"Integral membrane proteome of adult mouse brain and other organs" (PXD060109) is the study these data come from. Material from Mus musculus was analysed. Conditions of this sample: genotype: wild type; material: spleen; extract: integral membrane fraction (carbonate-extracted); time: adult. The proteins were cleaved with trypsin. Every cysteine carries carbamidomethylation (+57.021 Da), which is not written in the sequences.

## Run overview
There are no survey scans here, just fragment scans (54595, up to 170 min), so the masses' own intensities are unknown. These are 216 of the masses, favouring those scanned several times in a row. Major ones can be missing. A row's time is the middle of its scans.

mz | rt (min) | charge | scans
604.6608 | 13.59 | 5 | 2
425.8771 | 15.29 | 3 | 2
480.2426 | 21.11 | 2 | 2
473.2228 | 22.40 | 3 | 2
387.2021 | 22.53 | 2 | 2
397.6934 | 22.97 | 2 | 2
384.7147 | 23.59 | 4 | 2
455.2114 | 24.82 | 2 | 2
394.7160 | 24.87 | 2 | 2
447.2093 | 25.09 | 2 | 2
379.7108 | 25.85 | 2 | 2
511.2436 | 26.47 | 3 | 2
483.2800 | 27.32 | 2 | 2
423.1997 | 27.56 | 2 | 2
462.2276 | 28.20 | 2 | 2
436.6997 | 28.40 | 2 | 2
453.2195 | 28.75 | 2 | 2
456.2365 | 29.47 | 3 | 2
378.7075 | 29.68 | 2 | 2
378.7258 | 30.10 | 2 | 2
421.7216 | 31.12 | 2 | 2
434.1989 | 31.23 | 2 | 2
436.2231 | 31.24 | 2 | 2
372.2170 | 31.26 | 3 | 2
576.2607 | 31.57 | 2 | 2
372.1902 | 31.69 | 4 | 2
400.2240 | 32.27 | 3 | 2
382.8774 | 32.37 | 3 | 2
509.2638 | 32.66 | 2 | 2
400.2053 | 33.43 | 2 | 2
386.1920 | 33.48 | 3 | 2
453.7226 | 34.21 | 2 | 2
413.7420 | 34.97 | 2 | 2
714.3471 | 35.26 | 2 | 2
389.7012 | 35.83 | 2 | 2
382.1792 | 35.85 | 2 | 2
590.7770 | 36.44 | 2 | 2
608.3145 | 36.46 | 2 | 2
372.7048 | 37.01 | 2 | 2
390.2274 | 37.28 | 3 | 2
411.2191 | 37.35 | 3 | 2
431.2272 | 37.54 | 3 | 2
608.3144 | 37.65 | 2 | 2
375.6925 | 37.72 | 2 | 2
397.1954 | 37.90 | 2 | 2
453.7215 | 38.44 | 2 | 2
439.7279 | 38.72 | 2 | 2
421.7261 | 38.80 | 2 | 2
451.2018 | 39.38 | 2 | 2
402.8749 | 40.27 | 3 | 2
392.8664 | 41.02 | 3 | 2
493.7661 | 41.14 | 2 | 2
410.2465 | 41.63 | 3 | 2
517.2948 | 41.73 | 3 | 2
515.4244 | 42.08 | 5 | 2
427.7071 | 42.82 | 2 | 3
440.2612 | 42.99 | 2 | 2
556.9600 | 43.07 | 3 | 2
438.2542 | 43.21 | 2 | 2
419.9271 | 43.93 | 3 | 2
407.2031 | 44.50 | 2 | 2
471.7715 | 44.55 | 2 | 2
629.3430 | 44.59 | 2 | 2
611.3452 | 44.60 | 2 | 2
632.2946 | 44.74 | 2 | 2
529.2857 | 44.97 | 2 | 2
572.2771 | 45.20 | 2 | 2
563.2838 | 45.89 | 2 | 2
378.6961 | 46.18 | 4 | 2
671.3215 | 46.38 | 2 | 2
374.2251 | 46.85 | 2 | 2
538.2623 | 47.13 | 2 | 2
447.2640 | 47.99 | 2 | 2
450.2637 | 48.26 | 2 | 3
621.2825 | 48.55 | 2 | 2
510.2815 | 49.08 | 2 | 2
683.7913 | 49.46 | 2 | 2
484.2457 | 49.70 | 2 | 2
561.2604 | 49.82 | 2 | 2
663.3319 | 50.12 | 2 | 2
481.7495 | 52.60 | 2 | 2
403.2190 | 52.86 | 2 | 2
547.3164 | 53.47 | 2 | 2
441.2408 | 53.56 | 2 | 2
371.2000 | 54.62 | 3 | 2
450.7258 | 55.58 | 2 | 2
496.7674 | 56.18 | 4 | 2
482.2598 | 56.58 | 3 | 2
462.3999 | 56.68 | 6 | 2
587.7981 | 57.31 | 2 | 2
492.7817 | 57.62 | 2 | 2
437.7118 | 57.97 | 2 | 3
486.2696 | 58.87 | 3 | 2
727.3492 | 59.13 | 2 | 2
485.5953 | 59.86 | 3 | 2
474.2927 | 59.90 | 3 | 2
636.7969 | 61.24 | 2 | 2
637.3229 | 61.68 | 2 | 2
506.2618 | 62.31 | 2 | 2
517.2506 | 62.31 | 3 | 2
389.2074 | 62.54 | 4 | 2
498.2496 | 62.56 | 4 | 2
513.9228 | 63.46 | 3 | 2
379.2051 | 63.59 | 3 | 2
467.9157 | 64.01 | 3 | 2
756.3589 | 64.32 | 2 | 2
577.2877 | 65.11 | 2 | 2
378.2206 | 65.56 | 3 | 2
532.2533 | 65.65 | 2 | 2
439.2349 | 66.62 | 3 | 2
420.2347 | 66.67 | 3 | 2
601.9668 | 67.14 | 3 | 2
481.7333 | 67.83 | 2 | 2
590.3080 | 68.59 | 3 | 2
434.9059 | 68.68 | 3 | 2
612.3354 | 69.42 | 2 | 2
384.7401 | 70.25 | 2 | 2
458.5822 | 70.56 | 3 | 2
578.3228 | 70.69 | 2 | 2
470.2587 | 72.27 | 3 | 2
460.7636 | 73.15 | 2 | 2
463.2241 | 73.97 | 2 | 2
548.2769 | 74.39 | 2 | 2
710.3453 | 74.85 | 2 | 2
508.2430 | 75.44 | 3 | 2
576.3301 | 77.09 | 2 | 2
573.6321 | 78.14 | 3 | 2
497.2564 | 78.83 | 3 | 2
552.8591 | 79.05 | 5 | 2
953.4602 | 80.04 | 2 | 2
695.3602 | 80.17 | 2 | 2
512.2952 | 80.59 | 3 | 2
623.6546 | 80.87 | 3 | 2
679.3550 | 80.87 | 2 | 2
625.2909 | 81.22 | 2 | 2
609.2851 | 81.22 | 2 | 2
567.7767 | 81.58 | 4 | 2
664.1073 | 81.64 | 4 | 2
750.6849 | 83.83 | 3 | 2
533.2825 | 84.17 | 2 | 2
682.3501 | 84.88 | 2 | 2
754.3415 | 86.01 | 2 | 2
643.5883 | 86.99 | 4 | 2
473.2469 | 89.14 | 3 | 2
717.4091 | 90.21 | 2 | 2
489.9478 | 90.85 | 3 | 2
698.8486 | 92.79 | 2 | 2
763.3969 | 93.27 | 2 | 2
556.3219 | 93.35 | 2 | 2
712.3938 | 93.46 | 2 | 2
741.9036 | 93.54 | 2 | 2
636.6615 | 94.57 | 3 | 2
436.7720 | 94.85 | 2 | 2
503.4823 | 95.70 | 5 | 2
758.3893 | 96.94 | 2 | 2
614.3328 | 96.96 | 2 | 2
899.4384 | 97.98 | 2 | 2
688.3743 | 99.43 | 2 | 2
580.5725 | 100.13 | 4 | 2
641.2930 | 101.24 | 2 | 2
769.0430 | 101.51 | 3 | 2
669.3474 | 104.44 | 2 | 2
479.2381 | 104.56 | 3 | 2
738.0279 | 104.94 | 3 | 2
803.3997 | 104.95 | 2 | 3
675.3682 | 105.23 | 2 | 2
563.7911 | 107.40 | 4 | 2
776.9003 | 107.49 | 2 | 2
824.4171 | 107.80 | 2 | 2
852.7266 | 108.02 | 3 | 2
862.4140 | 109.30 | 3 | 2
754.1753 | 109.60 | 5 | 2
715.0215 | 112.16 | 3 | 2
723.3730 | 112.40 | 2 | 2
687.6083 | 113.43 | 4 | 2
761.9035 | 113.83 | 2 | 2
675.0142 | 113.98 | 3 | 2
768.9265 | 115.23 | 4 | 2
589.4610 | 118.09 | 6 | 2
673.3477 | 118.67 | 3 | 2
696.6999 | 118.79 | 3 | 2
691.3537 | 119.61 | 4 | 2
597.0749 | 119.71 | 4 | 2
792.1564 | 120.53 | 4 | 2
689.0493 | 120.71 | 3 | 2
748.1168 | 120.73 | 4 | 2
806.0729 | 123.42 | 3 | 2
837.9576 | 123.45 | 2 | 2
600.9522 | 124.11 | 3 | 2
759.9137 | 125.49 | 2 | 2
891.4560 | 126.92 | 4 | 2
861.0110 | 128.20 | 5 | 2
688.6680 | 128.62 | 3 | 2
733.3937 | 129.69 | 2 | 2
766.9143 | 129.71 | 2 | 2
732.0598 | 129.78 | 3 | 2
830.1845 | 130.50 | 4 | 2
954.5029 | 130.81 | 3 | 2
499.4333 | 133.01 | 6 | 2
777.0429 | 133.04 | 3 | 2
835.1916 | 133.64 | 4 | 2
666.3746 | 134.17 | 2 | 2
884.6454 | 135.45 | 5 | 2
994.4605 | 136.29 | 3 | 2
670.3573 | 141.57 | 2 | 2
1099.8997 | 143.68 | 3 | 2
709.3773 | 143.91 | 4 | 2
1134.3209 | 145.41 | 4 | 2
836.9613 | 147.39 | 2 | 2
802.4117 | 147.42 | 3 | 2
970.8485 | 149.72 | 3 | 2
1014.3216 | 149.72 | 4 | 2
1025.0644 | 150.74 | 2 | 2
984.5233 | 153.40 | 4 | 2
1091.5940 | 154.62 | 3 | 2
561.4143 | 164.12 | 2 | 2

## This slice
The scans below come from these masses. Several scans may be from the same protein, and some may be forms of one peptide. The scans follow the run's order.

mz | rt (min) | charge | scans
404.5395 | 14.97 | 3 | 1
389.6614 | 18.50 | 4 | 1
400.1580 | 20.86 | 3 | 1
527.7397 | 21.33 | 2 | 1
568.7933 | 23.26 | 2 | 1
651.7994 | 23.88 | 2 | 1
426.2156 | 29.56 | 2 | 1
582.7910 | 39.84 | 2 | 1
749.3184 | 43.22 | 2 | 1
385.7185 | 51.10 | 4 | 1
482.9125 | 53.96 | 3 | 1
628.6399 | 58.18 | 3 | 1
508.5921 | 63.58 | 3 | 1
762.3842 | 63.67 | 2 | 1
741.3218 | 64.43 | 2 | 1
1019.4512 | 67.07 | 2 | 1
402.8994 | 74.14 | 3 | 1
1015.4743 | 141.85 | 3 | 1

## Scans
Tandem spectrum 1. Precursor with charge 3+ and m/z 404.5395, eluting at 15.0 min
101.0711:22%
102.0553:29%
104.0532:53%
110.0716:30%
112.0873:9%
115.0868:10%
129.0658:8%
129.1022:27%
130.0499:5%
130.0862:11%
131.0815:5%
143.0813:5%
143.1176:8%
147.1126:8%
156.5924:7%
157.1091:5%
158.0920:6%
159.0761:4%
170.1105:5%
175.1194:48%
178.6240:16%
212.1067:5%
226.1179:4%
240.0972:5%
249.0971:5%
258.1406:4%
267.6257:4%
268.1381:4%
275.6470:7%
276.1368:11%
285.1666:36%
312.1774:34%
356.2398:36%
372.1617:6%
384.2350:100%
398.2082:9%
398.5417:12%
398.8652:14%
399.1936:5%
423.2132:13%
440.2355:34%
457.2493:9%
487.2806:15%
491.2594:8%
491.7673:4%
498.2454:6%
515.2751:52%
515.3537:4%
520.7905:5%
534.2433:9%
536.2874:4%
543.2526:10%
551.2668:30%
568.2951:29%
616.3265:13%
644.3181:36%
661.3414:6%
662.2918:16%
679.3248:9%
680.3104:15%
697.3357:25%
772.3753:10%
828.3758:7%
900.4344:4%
Candidates, best first:
- RQVMEQQHR (0.99)
Fragment matches:
immonium Q	101.0711
immonium E	102.0553
immonium M	104.0532
immonium H	110.0716
immonium R-NH3	112.0873
y2++	156.5924
y1-H2O	157.1091
y1-NH3	158.0920
y1	175.1194
y3-NH3++	212.1067
b4++	258.1406
b2-NH3	268.1381
y4-NH3++	276.1368
b2	285.1666
y2	312.1774
a3	356.2398
b3	384.2350
precursor-NH3+++	398.8652
y3-NH3	423.2132
y3	440.2355
a4	487.2806
b4-NH3	498.2454
b4	515.2751
y4-NH3	551.2668
y4	568.2951
a5	616.3265
b5	644.3181
y5-H2O	679.3248
y5-NH3	680.3104
y5	697.3357
b6	772.3753
y6	828.3758
b7	900.4344

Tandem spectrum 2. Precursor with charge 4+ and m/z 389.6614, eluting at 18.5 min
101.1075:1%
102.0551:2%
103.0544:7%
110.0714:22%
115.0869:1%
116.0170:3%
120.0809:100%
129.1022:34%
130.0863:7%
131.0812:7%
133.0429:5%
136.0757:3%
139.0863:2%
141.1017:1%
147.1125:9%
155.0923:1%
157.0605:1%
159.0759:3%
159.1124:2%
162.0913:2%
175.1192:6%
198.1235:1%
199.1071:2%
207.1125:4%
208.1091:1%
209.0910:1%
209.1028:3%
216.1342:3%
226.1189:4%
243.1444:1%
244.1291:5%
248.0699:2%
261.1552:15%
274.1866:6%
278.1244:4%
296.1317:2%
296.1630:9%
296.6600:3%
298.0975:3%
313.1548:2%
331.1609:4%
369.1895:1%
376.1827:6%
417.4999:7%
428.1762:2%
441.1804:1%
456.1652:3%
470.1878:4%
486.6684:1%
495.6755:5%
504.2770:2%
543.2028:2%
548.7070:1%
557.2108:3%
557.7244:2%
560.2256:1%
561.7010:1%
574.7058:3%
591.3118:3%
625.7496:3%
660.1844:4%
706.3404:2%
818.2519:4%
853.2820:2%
Candidates, best first:
- FSAHCSCDSKDNK (0.99)
Fragment matches:
immonium K	101.1075
immonium H	110.0714
immonium F	120.0809
y1-H2O	129.1022
y1-NH3	130.0863
y2++	131.0812
immonium C(cam)	133.0429
y1	147.1125
internal-SA	159.0759
internal-SK-H2O	198.1235
a2	207.1125
internal-AH	209.1028
internal-SK	216.1342
y2-H2O	243.1444
y2-NH3	244.1291
internal-CS	248.0699
y2	261.1552
internal-HC	298.0975
internal-DSK	331.1609
y3	376.1827
y10+++	417.4999
y11+++	441.1804
internal-SAHC	456.1652
y12+++	470.1878
y4	504.2770
y9-NH3++	548.7070
y9++	557.2108
y5	591.3118
y10++	625.7496
y6	706.3404

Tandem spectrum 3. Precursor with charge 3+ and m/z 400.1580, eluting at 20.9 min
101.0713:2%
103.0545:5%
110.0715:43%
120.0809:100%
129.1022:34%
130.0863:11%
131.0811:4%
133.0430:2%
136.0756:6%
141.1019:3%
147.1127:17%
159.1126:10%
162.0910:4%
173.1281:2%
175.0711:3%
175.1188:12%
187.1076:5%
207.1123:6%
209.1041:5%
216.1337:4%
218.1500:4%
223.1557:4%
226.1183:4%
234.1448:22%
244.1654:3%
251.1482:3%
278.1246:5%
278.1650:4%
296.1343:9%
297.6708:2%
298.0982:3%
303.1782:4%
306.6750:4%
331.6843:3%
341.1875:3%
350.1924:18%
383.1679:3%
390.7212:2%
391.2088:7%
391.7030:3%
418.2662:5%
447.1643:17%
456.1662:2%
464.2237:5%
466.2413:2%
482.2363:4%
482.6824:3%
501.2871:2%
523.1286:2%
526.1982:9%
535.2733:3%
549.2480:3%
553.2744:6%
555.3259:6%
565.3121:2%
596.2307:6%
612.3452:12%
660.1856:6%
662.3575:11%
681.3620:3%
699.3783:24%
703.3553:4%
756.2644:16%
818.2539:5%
Relative to scan 2, this peptide measures about 357.16 Da lighter. Shared peaks include that scan's y1. Shifted by that mass, divided by the ion's charge: that scan's y5 to 234.1448 (y2 here), y10++ to 447.1643 (y7++ here).
Candidates, best first:
- FSAHCSCDSK (0.99)
Fragment matches:
immonium H	110.0715
immonium F	120.0809
y1-H2O	129.1022
y1-NH3	130.0863
immonium C(cam)	133.0430
y1	147.1127
a2	207.1123
internal-AH	209.1041
y2-H2O	216.1337
y2	234.1448
internal-SAH-H2O	278.1246
internal-SAH	296.1343
internal-HC	298.0982
y7++	447.1643
internal-SAHC	456.1662
y8++	482.6824
internal-CSCD	523.1286
y9++	526.1982
y5	596.2307
y6	756.2644

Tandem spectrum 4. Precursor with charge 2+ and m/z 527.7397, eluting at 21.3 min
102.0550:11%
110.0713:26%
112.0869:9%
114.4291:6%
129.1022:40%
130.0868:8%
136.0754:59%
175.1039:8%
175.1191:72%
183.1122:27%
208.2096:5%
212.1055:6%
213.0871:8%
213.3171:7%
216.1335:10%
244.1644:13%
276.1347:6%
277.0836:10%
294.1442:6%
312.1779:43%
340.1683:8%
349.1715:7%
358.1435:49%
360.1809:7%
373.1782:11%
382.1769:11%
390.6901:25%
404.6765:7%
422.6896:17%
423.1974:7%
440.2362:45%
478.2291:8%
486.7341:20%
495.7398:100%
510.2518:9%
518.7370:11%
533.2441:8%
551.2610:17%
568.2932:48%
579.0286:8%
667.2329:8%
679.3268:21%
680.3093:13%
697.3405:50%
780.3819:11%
Relative to scan 1, this peptide measures about 157.13 Da lighter. Shared peaks include that scan's y1, y2, y3, y4 and y5. Shifted by that mass: that scan's b4 to 358.1435 (b3 here).
Candidates, best first:
- (pyro)-QVM(ox)EQQHR (0.99)
Fragment matches:
immonium E	102.0550
immonium H	110.0713
immonium R-NH3	112.0869
y1	175.1191
a2	183.1122
y4-NH3++	276.1347
internal-M(ox)E	277.0836
b3-CH4SO	294.1442
y2	312.1779
y5-H2O++	340.1683
y5++	349.1715
b3	358.1435
y6-CH4SO++	390.6901
y6++	422.6896
y3	440.2362
precursor-CH4SO++	495.7398
precursor-H2O++	518.7370
y4	568.2932
y5-H2O	679.3268
y5-NH3	680.3093
y5	697.3405

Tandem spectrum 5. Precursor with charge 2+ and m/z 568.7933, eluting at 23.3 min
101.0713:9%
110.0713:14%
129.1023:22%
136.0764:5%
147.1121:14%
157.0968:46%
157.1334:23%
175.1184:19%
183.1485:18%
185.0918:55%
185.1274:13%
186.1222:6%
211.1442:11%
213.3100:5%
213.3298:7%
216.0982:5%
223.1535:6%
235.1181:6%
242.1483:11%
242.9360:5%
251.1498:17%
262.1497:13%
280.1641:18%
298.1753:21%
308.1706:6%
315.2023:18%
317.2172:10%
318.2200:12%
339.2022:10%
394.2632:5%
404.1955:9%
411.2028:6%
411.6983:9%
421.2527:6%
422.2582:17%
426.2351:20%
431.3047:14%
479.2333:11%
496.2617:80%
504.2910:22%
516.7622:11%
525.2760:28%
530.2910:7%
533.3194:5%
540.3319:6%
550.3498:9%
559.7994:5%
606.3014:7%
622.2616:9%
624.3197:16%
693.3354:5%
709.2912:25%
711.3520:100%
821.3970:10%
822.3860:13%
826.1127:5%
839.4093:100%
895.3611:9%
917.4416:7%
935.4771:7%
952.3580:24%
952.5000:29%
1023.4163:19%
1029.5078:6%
Candidates, best first:
- SPLQSQPHSR (0.99)
Fragment matches:
immonium Q	101.0713
immonium H	110.0713
a2	157.0968
y1	175.1184
internal-PL-CO	183.1485
b2	185.0918
internal-PL	211.1442
internal-QS	216.0982
internal-PH	235.1181
internal-LQ	242.1483
y2	262.1497
b3-H2O	280.1641
b3	298.1753
internal-PLQ	339.2022
y7-H2O++	411.2028
y7-NH3++	411.6983
b4	426.2351
y4-NH3	479.2333
y4	496.2617
y9-NH3++	516.7622
y9++	525.2760
y5	624.3197
y6-H2O	693.3354
y6	711.3520
y7-H2O	821.3970
y7-NH3	822.3860
y7	839.4093
y8	952.5000

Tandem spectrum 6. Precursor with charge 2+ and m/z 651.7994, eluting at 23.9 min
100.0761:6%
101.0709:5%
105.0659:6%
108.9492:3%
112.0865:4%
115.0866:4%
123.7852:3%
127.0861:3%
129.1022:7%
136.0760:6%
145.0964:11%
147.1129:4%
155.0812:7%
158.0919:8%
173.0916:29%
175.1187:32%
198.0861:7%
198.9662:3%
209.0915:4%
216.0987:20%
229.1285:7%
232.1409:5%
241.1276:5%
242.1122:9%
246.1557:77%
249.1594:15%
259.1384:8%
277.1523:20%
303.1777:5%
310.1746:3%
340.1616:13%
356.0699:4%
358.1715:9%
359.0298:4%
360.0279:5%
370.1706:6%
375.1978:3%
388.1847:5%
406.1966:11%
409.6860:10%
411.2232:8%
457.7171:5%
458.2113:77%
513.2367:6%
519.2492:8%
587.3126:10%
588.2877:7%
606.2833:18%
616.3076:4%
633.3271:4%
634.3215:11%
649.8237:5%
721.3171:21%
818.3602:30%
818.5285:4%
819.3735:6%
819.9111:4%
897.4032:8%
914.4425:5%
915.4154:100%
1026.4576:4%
Candidates, best first:
- ATSQPPN(deam)SSEAGR (0.99)
Fragment matches:
immonium Q	101.0709
immonium R-NH3	112.0865
a2	145.0964
b2-H2O	155.0812
y1-NH3	158.0919
b2	173.0916
y1	175.1187
internal-SQ-H2O	198.0861
internal-SQ	216.0987
y2	232.1409
b3-H2O	242.1122
y3	303.1777
b4-H2O	370.1706
b4	388.1847
y8++	409.6860
y9++	458.2113
y10-H2O++	513.2367
y5	519.2492
y6	606.2833
y7	721.3171
y8	818.3602
y9-H2O	897.4032
y9	915.4154
y10-NH3	1026.4576

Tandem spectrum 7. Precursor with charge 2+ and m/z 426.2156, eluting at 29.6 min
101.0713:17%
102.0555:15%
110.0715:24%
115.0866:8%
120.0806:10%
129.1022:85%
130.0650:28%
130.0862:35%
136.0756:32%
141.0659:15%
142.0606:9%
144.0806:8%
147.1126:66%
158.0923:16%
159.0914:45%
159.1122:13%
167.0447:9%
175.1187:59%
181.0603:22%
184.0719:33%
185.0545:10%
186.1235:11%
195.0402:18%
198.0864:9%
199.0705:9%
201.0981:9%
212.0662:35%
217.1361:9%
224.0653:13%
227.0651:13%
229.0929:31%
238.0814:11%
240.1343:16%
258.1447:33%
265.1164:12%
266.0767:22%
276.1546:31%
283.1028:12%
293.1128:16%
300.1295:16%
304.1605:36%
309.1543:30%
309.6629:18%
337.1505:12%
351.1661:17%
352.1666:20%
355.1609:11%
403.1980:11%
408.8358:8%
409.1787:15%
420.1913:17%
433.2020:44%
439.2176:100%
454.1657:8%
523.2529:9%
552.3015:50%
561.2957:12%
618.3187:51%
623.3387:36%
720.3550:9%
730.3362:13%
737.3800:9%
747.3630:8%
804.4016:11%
Candidates, best first:
- NNAIYEK (0.99)
Fragment matches:
immonium E	102.0555
y1-H2O	129.1022
y1-NH3	130.0862
immonium Y	136.0756
y1	147.1126
a2	201.0981
b2-NH3	212.0662
b2	229.0929
y2-H2O	258.1447
y2	276.1546
b3-NH3	283.1028
b3	300.1295
y3	439.2176
y4	552.3015
y5	623.3387
y6-NH3	720.3550
y6	737.3800
Probable co-eluting peptide: QDNNWGKEER [z=3] - y1 175.1187, y2 304.1605, y3 433.2020, y4 561.2957, y5 618.3187, y6 804.4016

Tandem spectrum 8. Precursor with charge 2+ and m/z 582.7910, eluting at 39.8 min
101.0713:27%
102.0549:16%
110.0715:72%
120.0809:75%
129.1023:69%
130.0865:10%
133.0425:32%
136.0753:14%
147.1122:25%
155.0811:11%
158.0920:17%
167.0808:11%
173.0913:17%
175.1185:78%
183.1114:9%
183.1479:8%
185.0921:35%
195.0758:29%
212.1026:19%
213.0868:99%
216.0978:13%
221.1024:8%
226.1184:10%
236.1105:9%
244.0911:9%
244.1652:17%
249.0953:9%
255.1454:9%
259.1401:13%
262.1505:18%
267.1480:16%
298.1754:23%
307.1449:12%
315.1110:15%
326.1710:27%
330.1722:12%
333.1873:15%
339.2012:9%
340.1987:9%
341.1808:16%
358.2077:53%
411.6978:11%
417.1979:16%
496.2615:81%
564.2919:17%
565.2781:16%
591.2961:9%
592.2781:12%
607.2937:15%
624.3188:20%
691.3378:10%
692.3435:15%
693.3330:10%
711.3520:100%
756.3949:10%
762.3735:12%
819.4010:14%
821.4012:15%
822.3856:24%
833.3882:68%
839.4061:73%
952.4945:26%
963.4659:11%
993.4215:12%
Against scan 5, the neutral mass is about 28.00 Da heavier. The peaks in common include that scan's y1, y2, y4, y5, y6, y7 and y8. Moved by the same mass: scan 5's b2 to 213.0868, b3 to 326.1710.
Candidates, best first:
- (fo)-SPLQSQPHSR (0.80)
- S(fo)PLQSQPHSR (0.10)
The peaks do not settle the modification site.
Fragment matches for the leading candidate:
immonium Q	101.0713
immonium H	110.0715
y1-NH3	158.0920
y1	175.1185
a2	185.0921
b2-H2O	195.0758
b2	213.0868
internal-QS	216.0978
internal-QP	226.1184
y2	262.1505
a3	298.1754
b3	326.1710
internal-PLQ	339.2012
y7-NH3++	411.6978
y4	496.2615
y5-NH3	607.2937
y5	624.3188
y6	711.3520
y7-H2O	821.4012
y7-NH3	822.3856
y7	839.4061
y8	952.4945

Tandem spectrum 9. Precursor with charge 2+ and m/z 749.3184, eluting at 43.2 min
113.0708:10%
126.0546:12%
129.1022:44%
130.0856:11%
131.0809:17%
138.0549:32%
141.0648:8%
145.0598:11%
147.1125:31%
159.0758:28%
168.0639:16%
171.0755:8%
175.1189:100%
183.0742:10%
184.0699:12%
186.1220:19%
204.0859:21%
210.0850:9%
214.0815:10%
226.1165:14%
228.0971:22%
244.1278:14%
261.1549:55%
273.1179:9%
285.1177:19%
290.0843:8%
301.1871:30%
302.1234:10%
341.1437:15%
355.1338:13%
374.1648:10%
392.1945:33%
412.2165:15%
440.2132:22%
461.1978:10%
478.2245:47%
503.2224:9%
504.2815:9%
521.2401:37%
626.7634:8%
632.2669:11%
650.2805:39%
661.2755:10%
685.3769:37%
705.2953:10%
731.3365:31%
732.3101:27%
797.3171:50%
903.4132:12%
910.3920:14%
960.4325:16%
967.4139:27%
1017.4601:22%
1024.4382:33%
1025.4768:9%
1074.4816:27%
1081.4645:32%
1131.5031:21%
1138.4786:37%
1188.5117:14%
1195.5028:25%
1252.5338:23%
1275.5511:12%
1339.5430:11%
Candidates, best first:
- ASSGGGGGGLM(ox)EEMNK (0.99)
Fragment matches:
y1-H2O	129.1022
y1-NH3	130.0856
a2	131.0809
b2-H2O	141.0648
internal-SG	145.0598
y1	147.1125
b2	159.0758
b3-H2O	228.0971
y2-NH3	244.1278
y2	261.1549
b4-H2O	285.1177
y3	392.1945
y4-H2O	503.2224
y4	521.2401
y13++	626.7634
y5-H2O	632.2669
y5	650.2805
y14-H2O++	661.2755
y15-NH3++	705.2953
y6	797.3171
y7	910.3920
y8	967.4139
y10-CH4SO	1017.4601
y9	1024.4382
y11-CH4SO	1074.4816
y10	1081.4645
y12-CH4SO	1131.5031
y11	1138.4786
y12	1195.5028
y13	1252.5338
y14-CH4SO	1275.5511
y14	1339.5430

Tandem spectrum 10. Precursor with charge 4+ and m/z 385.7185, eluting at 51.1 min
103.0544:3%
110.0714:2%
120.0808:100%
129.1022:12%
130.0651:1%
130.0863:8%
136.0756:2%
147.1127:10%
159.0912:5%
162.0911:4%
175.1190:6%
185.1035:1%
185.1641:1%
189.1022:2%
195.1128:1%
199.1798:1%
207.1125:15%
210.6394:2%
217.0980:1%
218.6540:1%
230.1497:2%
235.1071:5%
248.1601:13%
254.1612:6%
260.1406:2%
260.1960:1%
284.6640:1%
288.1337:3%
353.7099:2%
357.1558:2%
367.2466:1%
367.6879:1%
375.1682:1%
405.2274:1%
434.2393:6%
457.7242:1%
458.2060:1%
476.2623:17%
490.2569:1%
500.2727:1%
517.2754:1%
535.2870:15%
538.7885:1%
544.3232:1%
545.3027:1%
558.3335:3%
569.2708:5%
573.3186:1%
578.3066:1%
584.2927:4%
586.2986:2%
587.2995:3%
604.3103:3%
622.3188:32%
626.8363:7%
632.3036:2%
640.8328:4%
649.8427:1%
Candidates, best first: no reliable match

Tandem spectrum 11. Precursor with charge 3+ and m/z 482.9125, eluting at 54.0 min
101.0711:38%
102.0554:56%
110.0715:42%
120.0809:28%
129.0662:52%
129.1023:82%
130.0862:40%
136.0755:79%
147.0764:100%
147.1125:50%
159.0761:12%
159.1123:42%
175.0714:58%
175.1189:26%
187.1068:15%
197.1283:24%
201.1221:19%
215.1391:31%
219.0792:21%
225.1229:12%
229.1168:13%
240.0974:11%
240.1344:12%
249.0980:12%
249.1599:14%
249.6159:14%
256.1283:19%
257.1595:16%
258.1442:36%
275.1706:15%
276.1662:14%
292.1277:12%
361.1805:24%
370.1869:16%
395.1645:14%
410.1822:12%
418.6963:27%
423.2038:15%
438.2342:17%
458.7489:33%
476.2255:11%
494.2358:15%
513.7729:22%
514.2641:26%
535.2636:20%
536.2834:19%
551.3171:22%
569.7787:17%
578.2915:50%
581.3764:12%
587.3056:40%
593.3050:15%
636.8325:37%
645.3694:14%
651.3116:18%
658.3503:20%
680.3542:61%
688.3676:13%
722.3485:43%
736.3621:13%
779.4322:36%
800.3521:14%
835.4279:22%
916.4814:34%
Candidates, best first:
- SSVEQHVELYQK (0.99)
Fragment matches:
immonium Q	101.0711
immonium E	102.0554
immonium H	110.0715
y1-H2O	129.1023
y1-NH3	130.0862
immonium Y	136.0755
a2	147.0764
y1	147.1125
internal-SV-CO	159.1123
b2	175.0714
internal-SV	187.1068
internal-VE-CO	201.1221
internal-VE	229.1168
b3-H2O	256.1283
y2-H2O	257.1595
y2-NH3	258.1442
y2	275.1706
y4++	276.1662
internal-YQ	292.1277
internal-EQH	395.1645
y3	438.2342
y7++	458.7489
internal-VEQH	494.2358
y8-H2O++	513.7729
y8-NH3++	514.2641
y4	551.3171
y9-H2O++	578.2915
y9++	587.3056
y10++	636.8325
y5	680.3542
y6	779.4322
y7	916.4814

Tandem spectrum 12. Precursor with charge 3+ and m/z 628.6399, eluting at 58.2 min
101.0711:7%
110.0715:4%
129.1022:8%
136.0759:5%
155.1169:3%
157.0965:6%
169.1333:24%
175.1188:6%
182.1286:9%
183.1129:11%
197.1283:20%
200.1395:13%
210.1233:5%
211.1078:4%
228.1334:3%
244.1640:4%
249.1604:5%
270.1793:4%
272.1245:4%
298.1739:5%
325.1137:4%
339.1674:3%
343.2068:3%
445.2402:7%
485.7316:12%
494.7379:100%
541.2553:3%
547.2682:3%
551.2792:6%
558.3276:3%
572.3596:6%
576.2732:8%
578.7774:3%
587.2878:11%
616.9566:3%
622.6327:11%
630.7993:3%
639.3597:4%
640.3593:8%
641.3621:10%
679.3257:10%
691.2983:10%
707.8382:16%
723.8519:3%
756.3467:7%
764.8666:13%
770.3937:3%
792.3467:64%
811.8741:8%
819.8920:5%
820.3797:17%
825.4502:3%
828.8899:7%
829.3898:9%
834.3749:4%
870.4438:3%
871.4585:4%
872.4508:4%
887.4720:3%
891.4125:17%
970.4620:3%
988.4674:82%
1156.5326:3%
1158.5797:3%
Candidates, best first:
- QVQNGPSPEEMDIQRR (0.99)
Fragment matches:
a1	101.0711
y1	175.1188
a2	200.1395
b2-H2O	210.1233
b2-NH3	211.1078
b2	228.1334
b3-NH3	339.1674
y4	572.3596
y9-NH3++	578.7774
y9++	587.2878
precursor-H2O+++	622.6327
y10++	630.7993
y11++	679.3257
y12++	707.8382
y13-NH3++	756.3467
y13++	764.8666
y14-H2O++	819.8920
y14-NH3++	820.3797
y14++	828.8899
y14++ isotope	829.3898
y9-NH3	1156.5326

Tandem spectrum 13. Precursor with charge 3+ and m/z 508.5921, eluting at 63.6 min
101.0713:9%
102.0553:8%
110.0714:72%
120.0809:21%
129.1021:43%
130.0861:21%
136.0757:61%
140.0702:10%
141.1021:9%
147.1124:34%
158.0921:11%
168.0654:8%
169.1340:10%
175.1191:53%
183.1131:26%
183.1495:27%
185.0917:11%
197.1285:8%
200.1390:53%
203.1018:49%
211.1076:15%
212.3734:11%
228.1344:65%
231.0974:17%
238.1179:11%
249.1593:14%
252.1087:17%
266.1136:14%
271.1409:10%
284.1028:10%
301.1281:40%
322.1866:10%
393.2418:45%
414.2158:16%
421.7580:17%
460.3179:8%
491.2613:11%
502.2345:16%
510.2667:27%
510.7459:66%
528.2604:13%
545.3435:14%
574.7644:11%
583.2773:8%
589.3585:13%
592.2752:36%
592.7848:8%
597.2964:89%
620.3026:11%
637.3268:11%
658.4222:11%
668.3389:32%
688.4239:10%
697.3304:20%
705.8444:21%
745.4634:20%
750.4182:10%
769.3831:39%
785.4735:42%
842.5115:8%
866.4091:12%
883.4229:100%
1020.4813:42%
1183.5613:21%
Candidates, best first:
- INIYHNTASSTFR (0.99)
Fragment matches:
immonium H	110.0714
immonium F	120.0809
immonium Y	136.0757
y1-NH3	158.0921
y1	175.1191
a2	200.1390
b2-NH3	211.1076
b2	228.1344
internal-HN	252.1087
internal-YH	301.1281
y2	322.1866
internal-IYH	414.2158
y9-NH3++	502.2345
y4	510.2667
y9++	510.7459
y10-H2O++	583.2773
y10++	592.2752
b11-H2O++	592.7848
y5	597.2964
y6	668.3389
y12-NH3++	697.3304
y12++	705.8444
y7	769.3831
y8-NH3	866.4091
y8	883.4229
y9	1020.4813
y10	1183.5613

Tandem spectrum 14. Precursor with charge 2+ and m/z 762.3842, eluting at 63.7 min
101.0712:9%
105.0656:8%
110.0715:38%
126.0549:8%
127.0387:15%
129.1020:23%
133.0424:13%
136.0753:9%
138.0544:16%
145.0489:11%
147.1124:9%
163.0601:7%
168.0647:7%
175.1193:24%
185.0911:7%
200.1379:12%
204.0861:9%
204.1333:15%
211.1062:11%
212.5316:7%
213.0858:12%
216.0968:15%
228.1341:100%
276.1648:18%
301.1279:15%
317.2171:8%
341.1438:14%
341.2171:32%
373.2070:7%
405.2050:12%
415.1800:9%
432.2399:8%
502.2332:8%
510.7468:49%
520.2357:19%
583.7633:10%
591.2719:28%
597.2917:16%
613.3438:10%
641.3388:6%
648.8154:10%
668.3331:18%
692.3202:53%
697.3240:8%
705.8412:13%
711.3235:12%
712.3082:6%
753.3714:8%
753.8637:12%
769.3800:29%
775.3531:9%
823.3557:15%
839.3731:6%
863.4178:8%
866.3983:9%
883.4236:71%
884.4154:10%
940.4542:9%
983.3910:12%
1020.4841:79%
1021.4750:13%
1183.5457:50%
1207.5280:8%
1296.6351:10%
The same neutral mass as scan 13, at another charge and at about the same time. Shared peaks include that scan's y5, y6, y7, y8, y9, y9++, y10 and y12++.
Candidates, best first:
- INIYHNTASSTFR (0.99)
Fragment matches:
immonium H	110.0715
immonium Y	136.0753
y1	175.1193
a2	200.1379
b2-NH3	211.1062
b2	228.1341
internal-YH	301.1279
b3	341.2171
y9-NH3++	502.2332
y9++	510.7468
y10-NH3++	583.7633
y5	597.2917
a5	613.3438
b5	641.3388
y11++	648.8154
y6	668.3331
y12-NH3++	697.3240
y12++	705.8412
precursor-H2O++	753.3714
precursor-NH3++	753.8637
y7	769.3800
y8-NH3	866.3983
y8	883.4236
y9	1020.4841
y10	1183.5457
y11	1296.6351
Probable co-eluting peptide: SQEMVHLVNKEPSETPDQCM(ox)TADETR [z=4] - b2 216.0968, y2 276.1648, y3 405.2050, y4 520.2357, y5 591.2719, y6 692.3202, b6 712.3082

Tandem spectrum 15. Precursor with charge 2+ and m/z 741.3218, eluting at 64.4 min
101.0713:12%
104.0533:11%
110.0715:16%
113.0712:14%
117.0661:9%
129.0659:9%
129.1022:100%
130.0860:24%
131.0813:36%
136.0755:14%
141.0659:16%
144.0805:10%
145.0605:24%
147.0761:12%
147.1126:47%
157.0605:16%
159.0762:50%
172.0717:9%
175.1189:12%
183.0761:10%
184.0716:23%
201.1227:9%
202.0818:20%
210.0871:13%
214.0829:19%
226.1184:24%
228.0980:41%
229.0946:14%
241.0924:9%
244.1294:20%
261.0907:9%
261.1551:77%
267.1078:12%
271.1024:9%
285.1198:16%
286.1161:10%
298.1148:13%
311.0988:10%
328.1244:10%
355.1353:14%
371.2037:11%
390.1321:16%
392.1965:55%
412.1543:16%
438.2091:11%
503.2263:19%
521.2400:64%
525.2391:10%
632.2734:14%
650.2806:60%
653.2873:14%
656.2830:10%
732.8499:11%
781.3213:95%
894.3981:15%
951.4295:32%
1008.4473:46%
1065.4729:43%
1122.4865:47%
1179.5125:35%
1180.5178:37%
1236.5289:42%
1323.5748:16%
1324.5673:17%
Against scan 9, this peptide measures about 15.99 Da lighter. Shared peaks include scan 9's b2, y1, y2, y3, y4 and y5. Shifted by that mass: scan 9's y6 to 781.3213, y7 to 894.3981, y8 to 951.4295, y9 to 1008.4473, y10 to 1065.4729.
Candidates, best first:
- ASSGGGGGGLMEEMNK (0.99)
Fragment matches:
immonium M	104.0533
internal-SG-CO	117.0661
y1-H2O	129.1022
y1-NH3	130.0860
a2	131.0813
b2-H2O	141.0659
internal-SG	145.0605
y1	147.1126
b2	159.0762
internal-GGG	172.0717
internal-SGG-H2O	184.0716
internal-SGG	202.0818
b3-H2O	228.0980
internal-GGGG	229.0946
y2-NH3	244.1294
internal-ME	261.0907
y2	261.1551
b4-H2O	285.1198
internal-MEE	390.1321
y3	392.1965
y4-H2O	503.2263
y4	521.2400
y5-H2O	632.2734
y5	650.2806
y14-H2O++	653.2873
y6	781.3213
y7	894.3981
y8	951.4295
y9	1008.4473
y10	1065.4729
y11	1122.4865
y12	1179.5125
y12 isotope	1180.5178
y13	1236.5289
y14	1323.5748
y14 isotope	1324.5673

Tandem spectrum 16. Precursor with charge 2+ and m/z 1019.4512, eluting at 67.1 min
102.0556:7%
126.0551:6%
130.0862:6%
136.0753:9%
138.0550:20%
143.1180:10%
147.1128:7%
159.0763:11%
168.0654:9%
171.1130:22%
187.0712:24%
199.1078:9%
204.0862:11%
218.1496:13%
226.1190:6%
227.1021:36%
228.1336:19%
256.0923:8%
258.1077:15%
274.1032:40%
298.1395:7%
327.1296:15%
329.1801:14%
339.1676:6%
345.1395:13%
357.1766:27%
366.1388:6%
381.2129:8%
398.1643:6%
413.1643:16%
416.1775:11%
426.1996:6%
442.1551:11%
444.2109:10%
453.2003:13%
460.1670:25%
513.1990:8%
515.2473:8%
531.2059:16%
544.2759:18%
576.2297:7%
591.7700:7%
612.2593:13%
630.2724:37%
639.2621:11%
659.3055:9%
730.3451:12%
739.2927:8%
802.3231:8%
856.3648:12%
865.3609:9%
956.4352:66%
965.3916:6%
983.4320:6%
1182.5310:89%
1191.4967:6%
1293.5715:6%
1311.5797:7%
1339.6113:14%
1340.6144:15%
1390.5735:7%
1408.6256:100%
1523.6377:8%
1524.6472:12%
Candidates, best first:
- VAGESADPEPEPEADYYAK (0.99)
Fragment matches:
immonium E	102.0556
y1-NH3	130.0862
immonium Y	136.0753
a2	143.1180
y1	147.1128
internal-SA	159.0763
b2	171.1130
internal-GE	187.0712
internal-PE-CO	199.1078
y2	218.1496
internal-PE	227.1021
b3	228.1336
internal-GES-H2O	256.0923
internal-AGE	258.1077
internal-GES	274.1032
internal-PEA	298.1395
a4	329.1801
b4-H2O	339.1676
internal-AGES	345.1395
b4	357.1766
y3	381.2129
internal-ADPE	413.1643
b5-H2O	426.1996
b5	444.2109
internal-PEPE	453.2003
internal-ADYY	513.1990
b6	515.2473
y4	544.2759
internal-PEADY	576.2297
y10++	591.7700
b7-H2O	612.2593
b7	630.2724
internal-PEPEAD	639.2621
y5	659.3055
y6	730.3451
internal-PEADYY	739.2927
b9	856.3648
y8	956.4352
y10	1182.5310
y11-H2O	1293.5715
y11	1311.5797
y12	1408.6256
y13	1523.6377
y13 isotope	1524.6472

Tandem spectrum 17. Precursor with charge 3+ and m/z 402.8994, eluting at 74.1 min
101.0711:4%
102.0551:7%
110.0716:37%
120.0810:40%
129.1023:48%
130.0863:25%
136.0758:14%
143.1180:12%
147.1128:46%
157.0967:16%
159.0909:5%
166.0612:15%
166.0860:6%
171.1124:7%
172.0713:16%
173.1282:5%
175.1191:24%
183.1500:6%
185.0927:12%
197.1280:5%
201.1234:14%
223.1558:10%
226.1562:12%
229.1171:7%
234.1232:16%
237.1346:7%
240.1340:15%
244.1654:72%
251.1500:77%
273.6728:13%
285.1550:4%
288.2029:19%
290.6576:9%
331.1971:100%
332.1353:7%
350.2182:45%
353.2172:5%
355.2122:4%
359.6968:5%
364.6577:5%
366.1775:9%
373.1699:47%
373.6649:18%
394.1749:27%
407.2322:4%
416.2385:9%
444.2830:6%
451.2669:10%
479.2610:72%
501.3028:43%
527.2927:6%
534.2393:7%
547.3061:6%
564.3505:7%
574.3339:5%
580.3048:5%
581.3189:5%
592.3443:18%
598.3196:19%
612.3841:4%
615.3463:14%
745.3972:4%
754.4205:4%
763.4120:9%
Candidates, best first:
- LHVEINGISPK (0.99)
Fragment matches:
immonium E	102.0551
immonium H	110.0716
y1-H2O	129.1023
y1-NH3	130.0863
internal-GI-CO	143.1180
y1	147.1128
y3-H2O++	157.0967
internal-GI	171.1124
internal-NG	172.0713
internal-IS-CO	173.1282
internal-SP	185.0927
internal-IS	201.1234
a2	223.1558
y2-H2O	226.1562
internal-VE	229.1171
internal-HV	237.1346
b4++	240.1340
y2	244.1654
b2	251.1500
internal-ING	285.1550
y3	331.1971
b3	350.2182
internal-HVE	366.1775
y4	444.2830
a4	451.2669
b4	479.2610
y5	501.3028
y10++	547.3061
a5	564.3505
b5-H2O	574.3339
b5	592.3443
y6-NH3	598.3196
y6	615.3463
b7-H2O	745.3972
b7	763.4120

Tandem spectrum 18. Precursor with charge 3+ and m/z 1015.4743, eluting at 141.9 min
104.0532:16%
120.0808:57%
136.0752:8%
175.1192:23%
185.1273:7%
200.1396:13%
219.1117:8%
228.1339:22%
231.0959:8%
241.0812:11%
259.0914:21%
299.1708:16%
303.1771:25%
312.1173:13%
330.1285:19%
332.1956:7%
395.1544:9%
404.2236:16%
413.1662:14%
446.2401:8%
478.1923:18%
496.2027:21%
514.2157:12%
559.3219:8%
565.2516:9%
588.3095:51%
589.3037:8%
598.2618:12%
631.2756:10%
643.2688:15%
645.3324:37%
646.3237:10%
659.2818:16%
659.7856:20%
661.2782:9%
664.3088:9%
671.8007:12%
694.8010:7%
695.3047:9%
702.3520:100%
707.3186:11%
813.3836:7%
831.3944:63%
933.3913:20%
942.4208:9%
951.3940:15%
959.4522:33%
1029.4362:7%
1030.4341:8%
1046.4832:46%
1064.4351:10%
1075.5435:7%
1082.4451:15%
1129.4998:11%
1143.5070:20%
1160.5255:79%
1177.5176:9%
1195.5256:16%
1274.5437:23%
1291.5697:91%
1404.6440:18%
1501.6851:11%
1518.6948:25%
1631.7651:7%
Candidates, best first:
- EEATTFSNAMLFALNIMNSQEGGPSTQR (0.99)
Fragment matches:
immonium M	104.0532
immonium F	120.0808
y1	175.1192
internal-AL	185.1273
internal-LN-CO	200.1396
internal-FA	219.1117
internal-LN	228.1339
a2	231.0959
b2-H2O	241.0812
b2	259.0914
internal-ALN	299.1708
y2	303.1771
b3-H2O	312.1173
b3	330.1285
internal-LFA	332.1956
y3	404.2236
b4-H2O	413.1662
internal-FALN	446.2401
b5-H2O	514.2157
y5	588.3095
y6	645.3324
b6-H2O	661.2782
y7	702.3520
y8-H2O	813.3836
y8	831.3944
b9-H2O	933.3913
y9-NH3	942.4208
y9	959.4522
y10	1046.4832
b10-H2O	1064.4351
b10	1082.4451
y11-NH3	1143.5070
y11	1160.5255
b11-H2O	1177.5176
b11	1195.5256
y12-NH3	1274.5437
y12	1291.5697
y13	1404.6440
y14	1518.6948
y15	1631.7651

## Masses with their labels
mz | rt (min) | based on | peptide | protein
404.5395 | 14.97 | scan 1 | RQVMEQQHR | Evl
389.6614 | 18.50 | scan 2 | FSAHCSCDSKDNK | Tgfb1
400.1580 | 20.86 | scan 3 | FSAHCSCDSK | Tgfb1
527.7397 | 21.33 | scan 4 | (pyro)-QVM(ox)EQQHR | Evl
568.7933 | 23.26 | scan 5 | SPLQSQPHSR | Evl
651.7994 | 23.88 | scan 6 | ATSQPPN(deam)SSEAGR | Evl
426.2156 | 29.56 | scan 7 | NNAIYEK | Tgfb1
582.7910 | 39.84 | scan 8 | (fo)-SPLQSQPHSR (site uncertain) | Evl
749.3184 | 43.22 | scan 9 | ASSGGGGGGLM(ox)EEMNK | Evl
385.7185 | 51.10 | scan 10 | unknown | -
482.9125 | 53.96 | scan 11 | SSVEQHVELYQK | Tgfb1
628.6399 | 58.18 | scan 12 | QVQNGPSPEEMDIQRR | Evl
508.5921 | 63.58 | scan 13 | INIYHNTASSTFR | Evl
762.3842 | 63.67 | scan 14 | INIYHNTASSTFR | Evl
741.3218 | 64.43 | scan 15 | ASSGGGGGGLMEEMNK | Evl
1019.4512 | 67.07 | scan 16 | VAGESADPEPEPEADYYAK | Tgfb1
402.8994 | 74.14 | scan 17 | LHVEINGISPK | Tgfb1
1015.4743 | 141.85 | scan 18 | EEATTFSNAMLFALNIMNSQEGGPSTQR | Evl

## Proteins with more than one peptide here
- Scans 1, 4, 5, 6, 8, 9, 12, 13, 14, 15 and 18: 8 peptides of Ena/VASP-like protein (Evl, P70429). These scans cover residues 36-48, 96-147, 256-271, 309-321 and 352-361 of its 414 residues.
- Scans 2, 3, 7, 11, 16 and 17: 6 peptides of Transforming growth factor beta-1 proprotein (Tgfb1, P04202). These scans cover residues 88-106, 117-123, 162-173 and 219-242 of its 390 residues.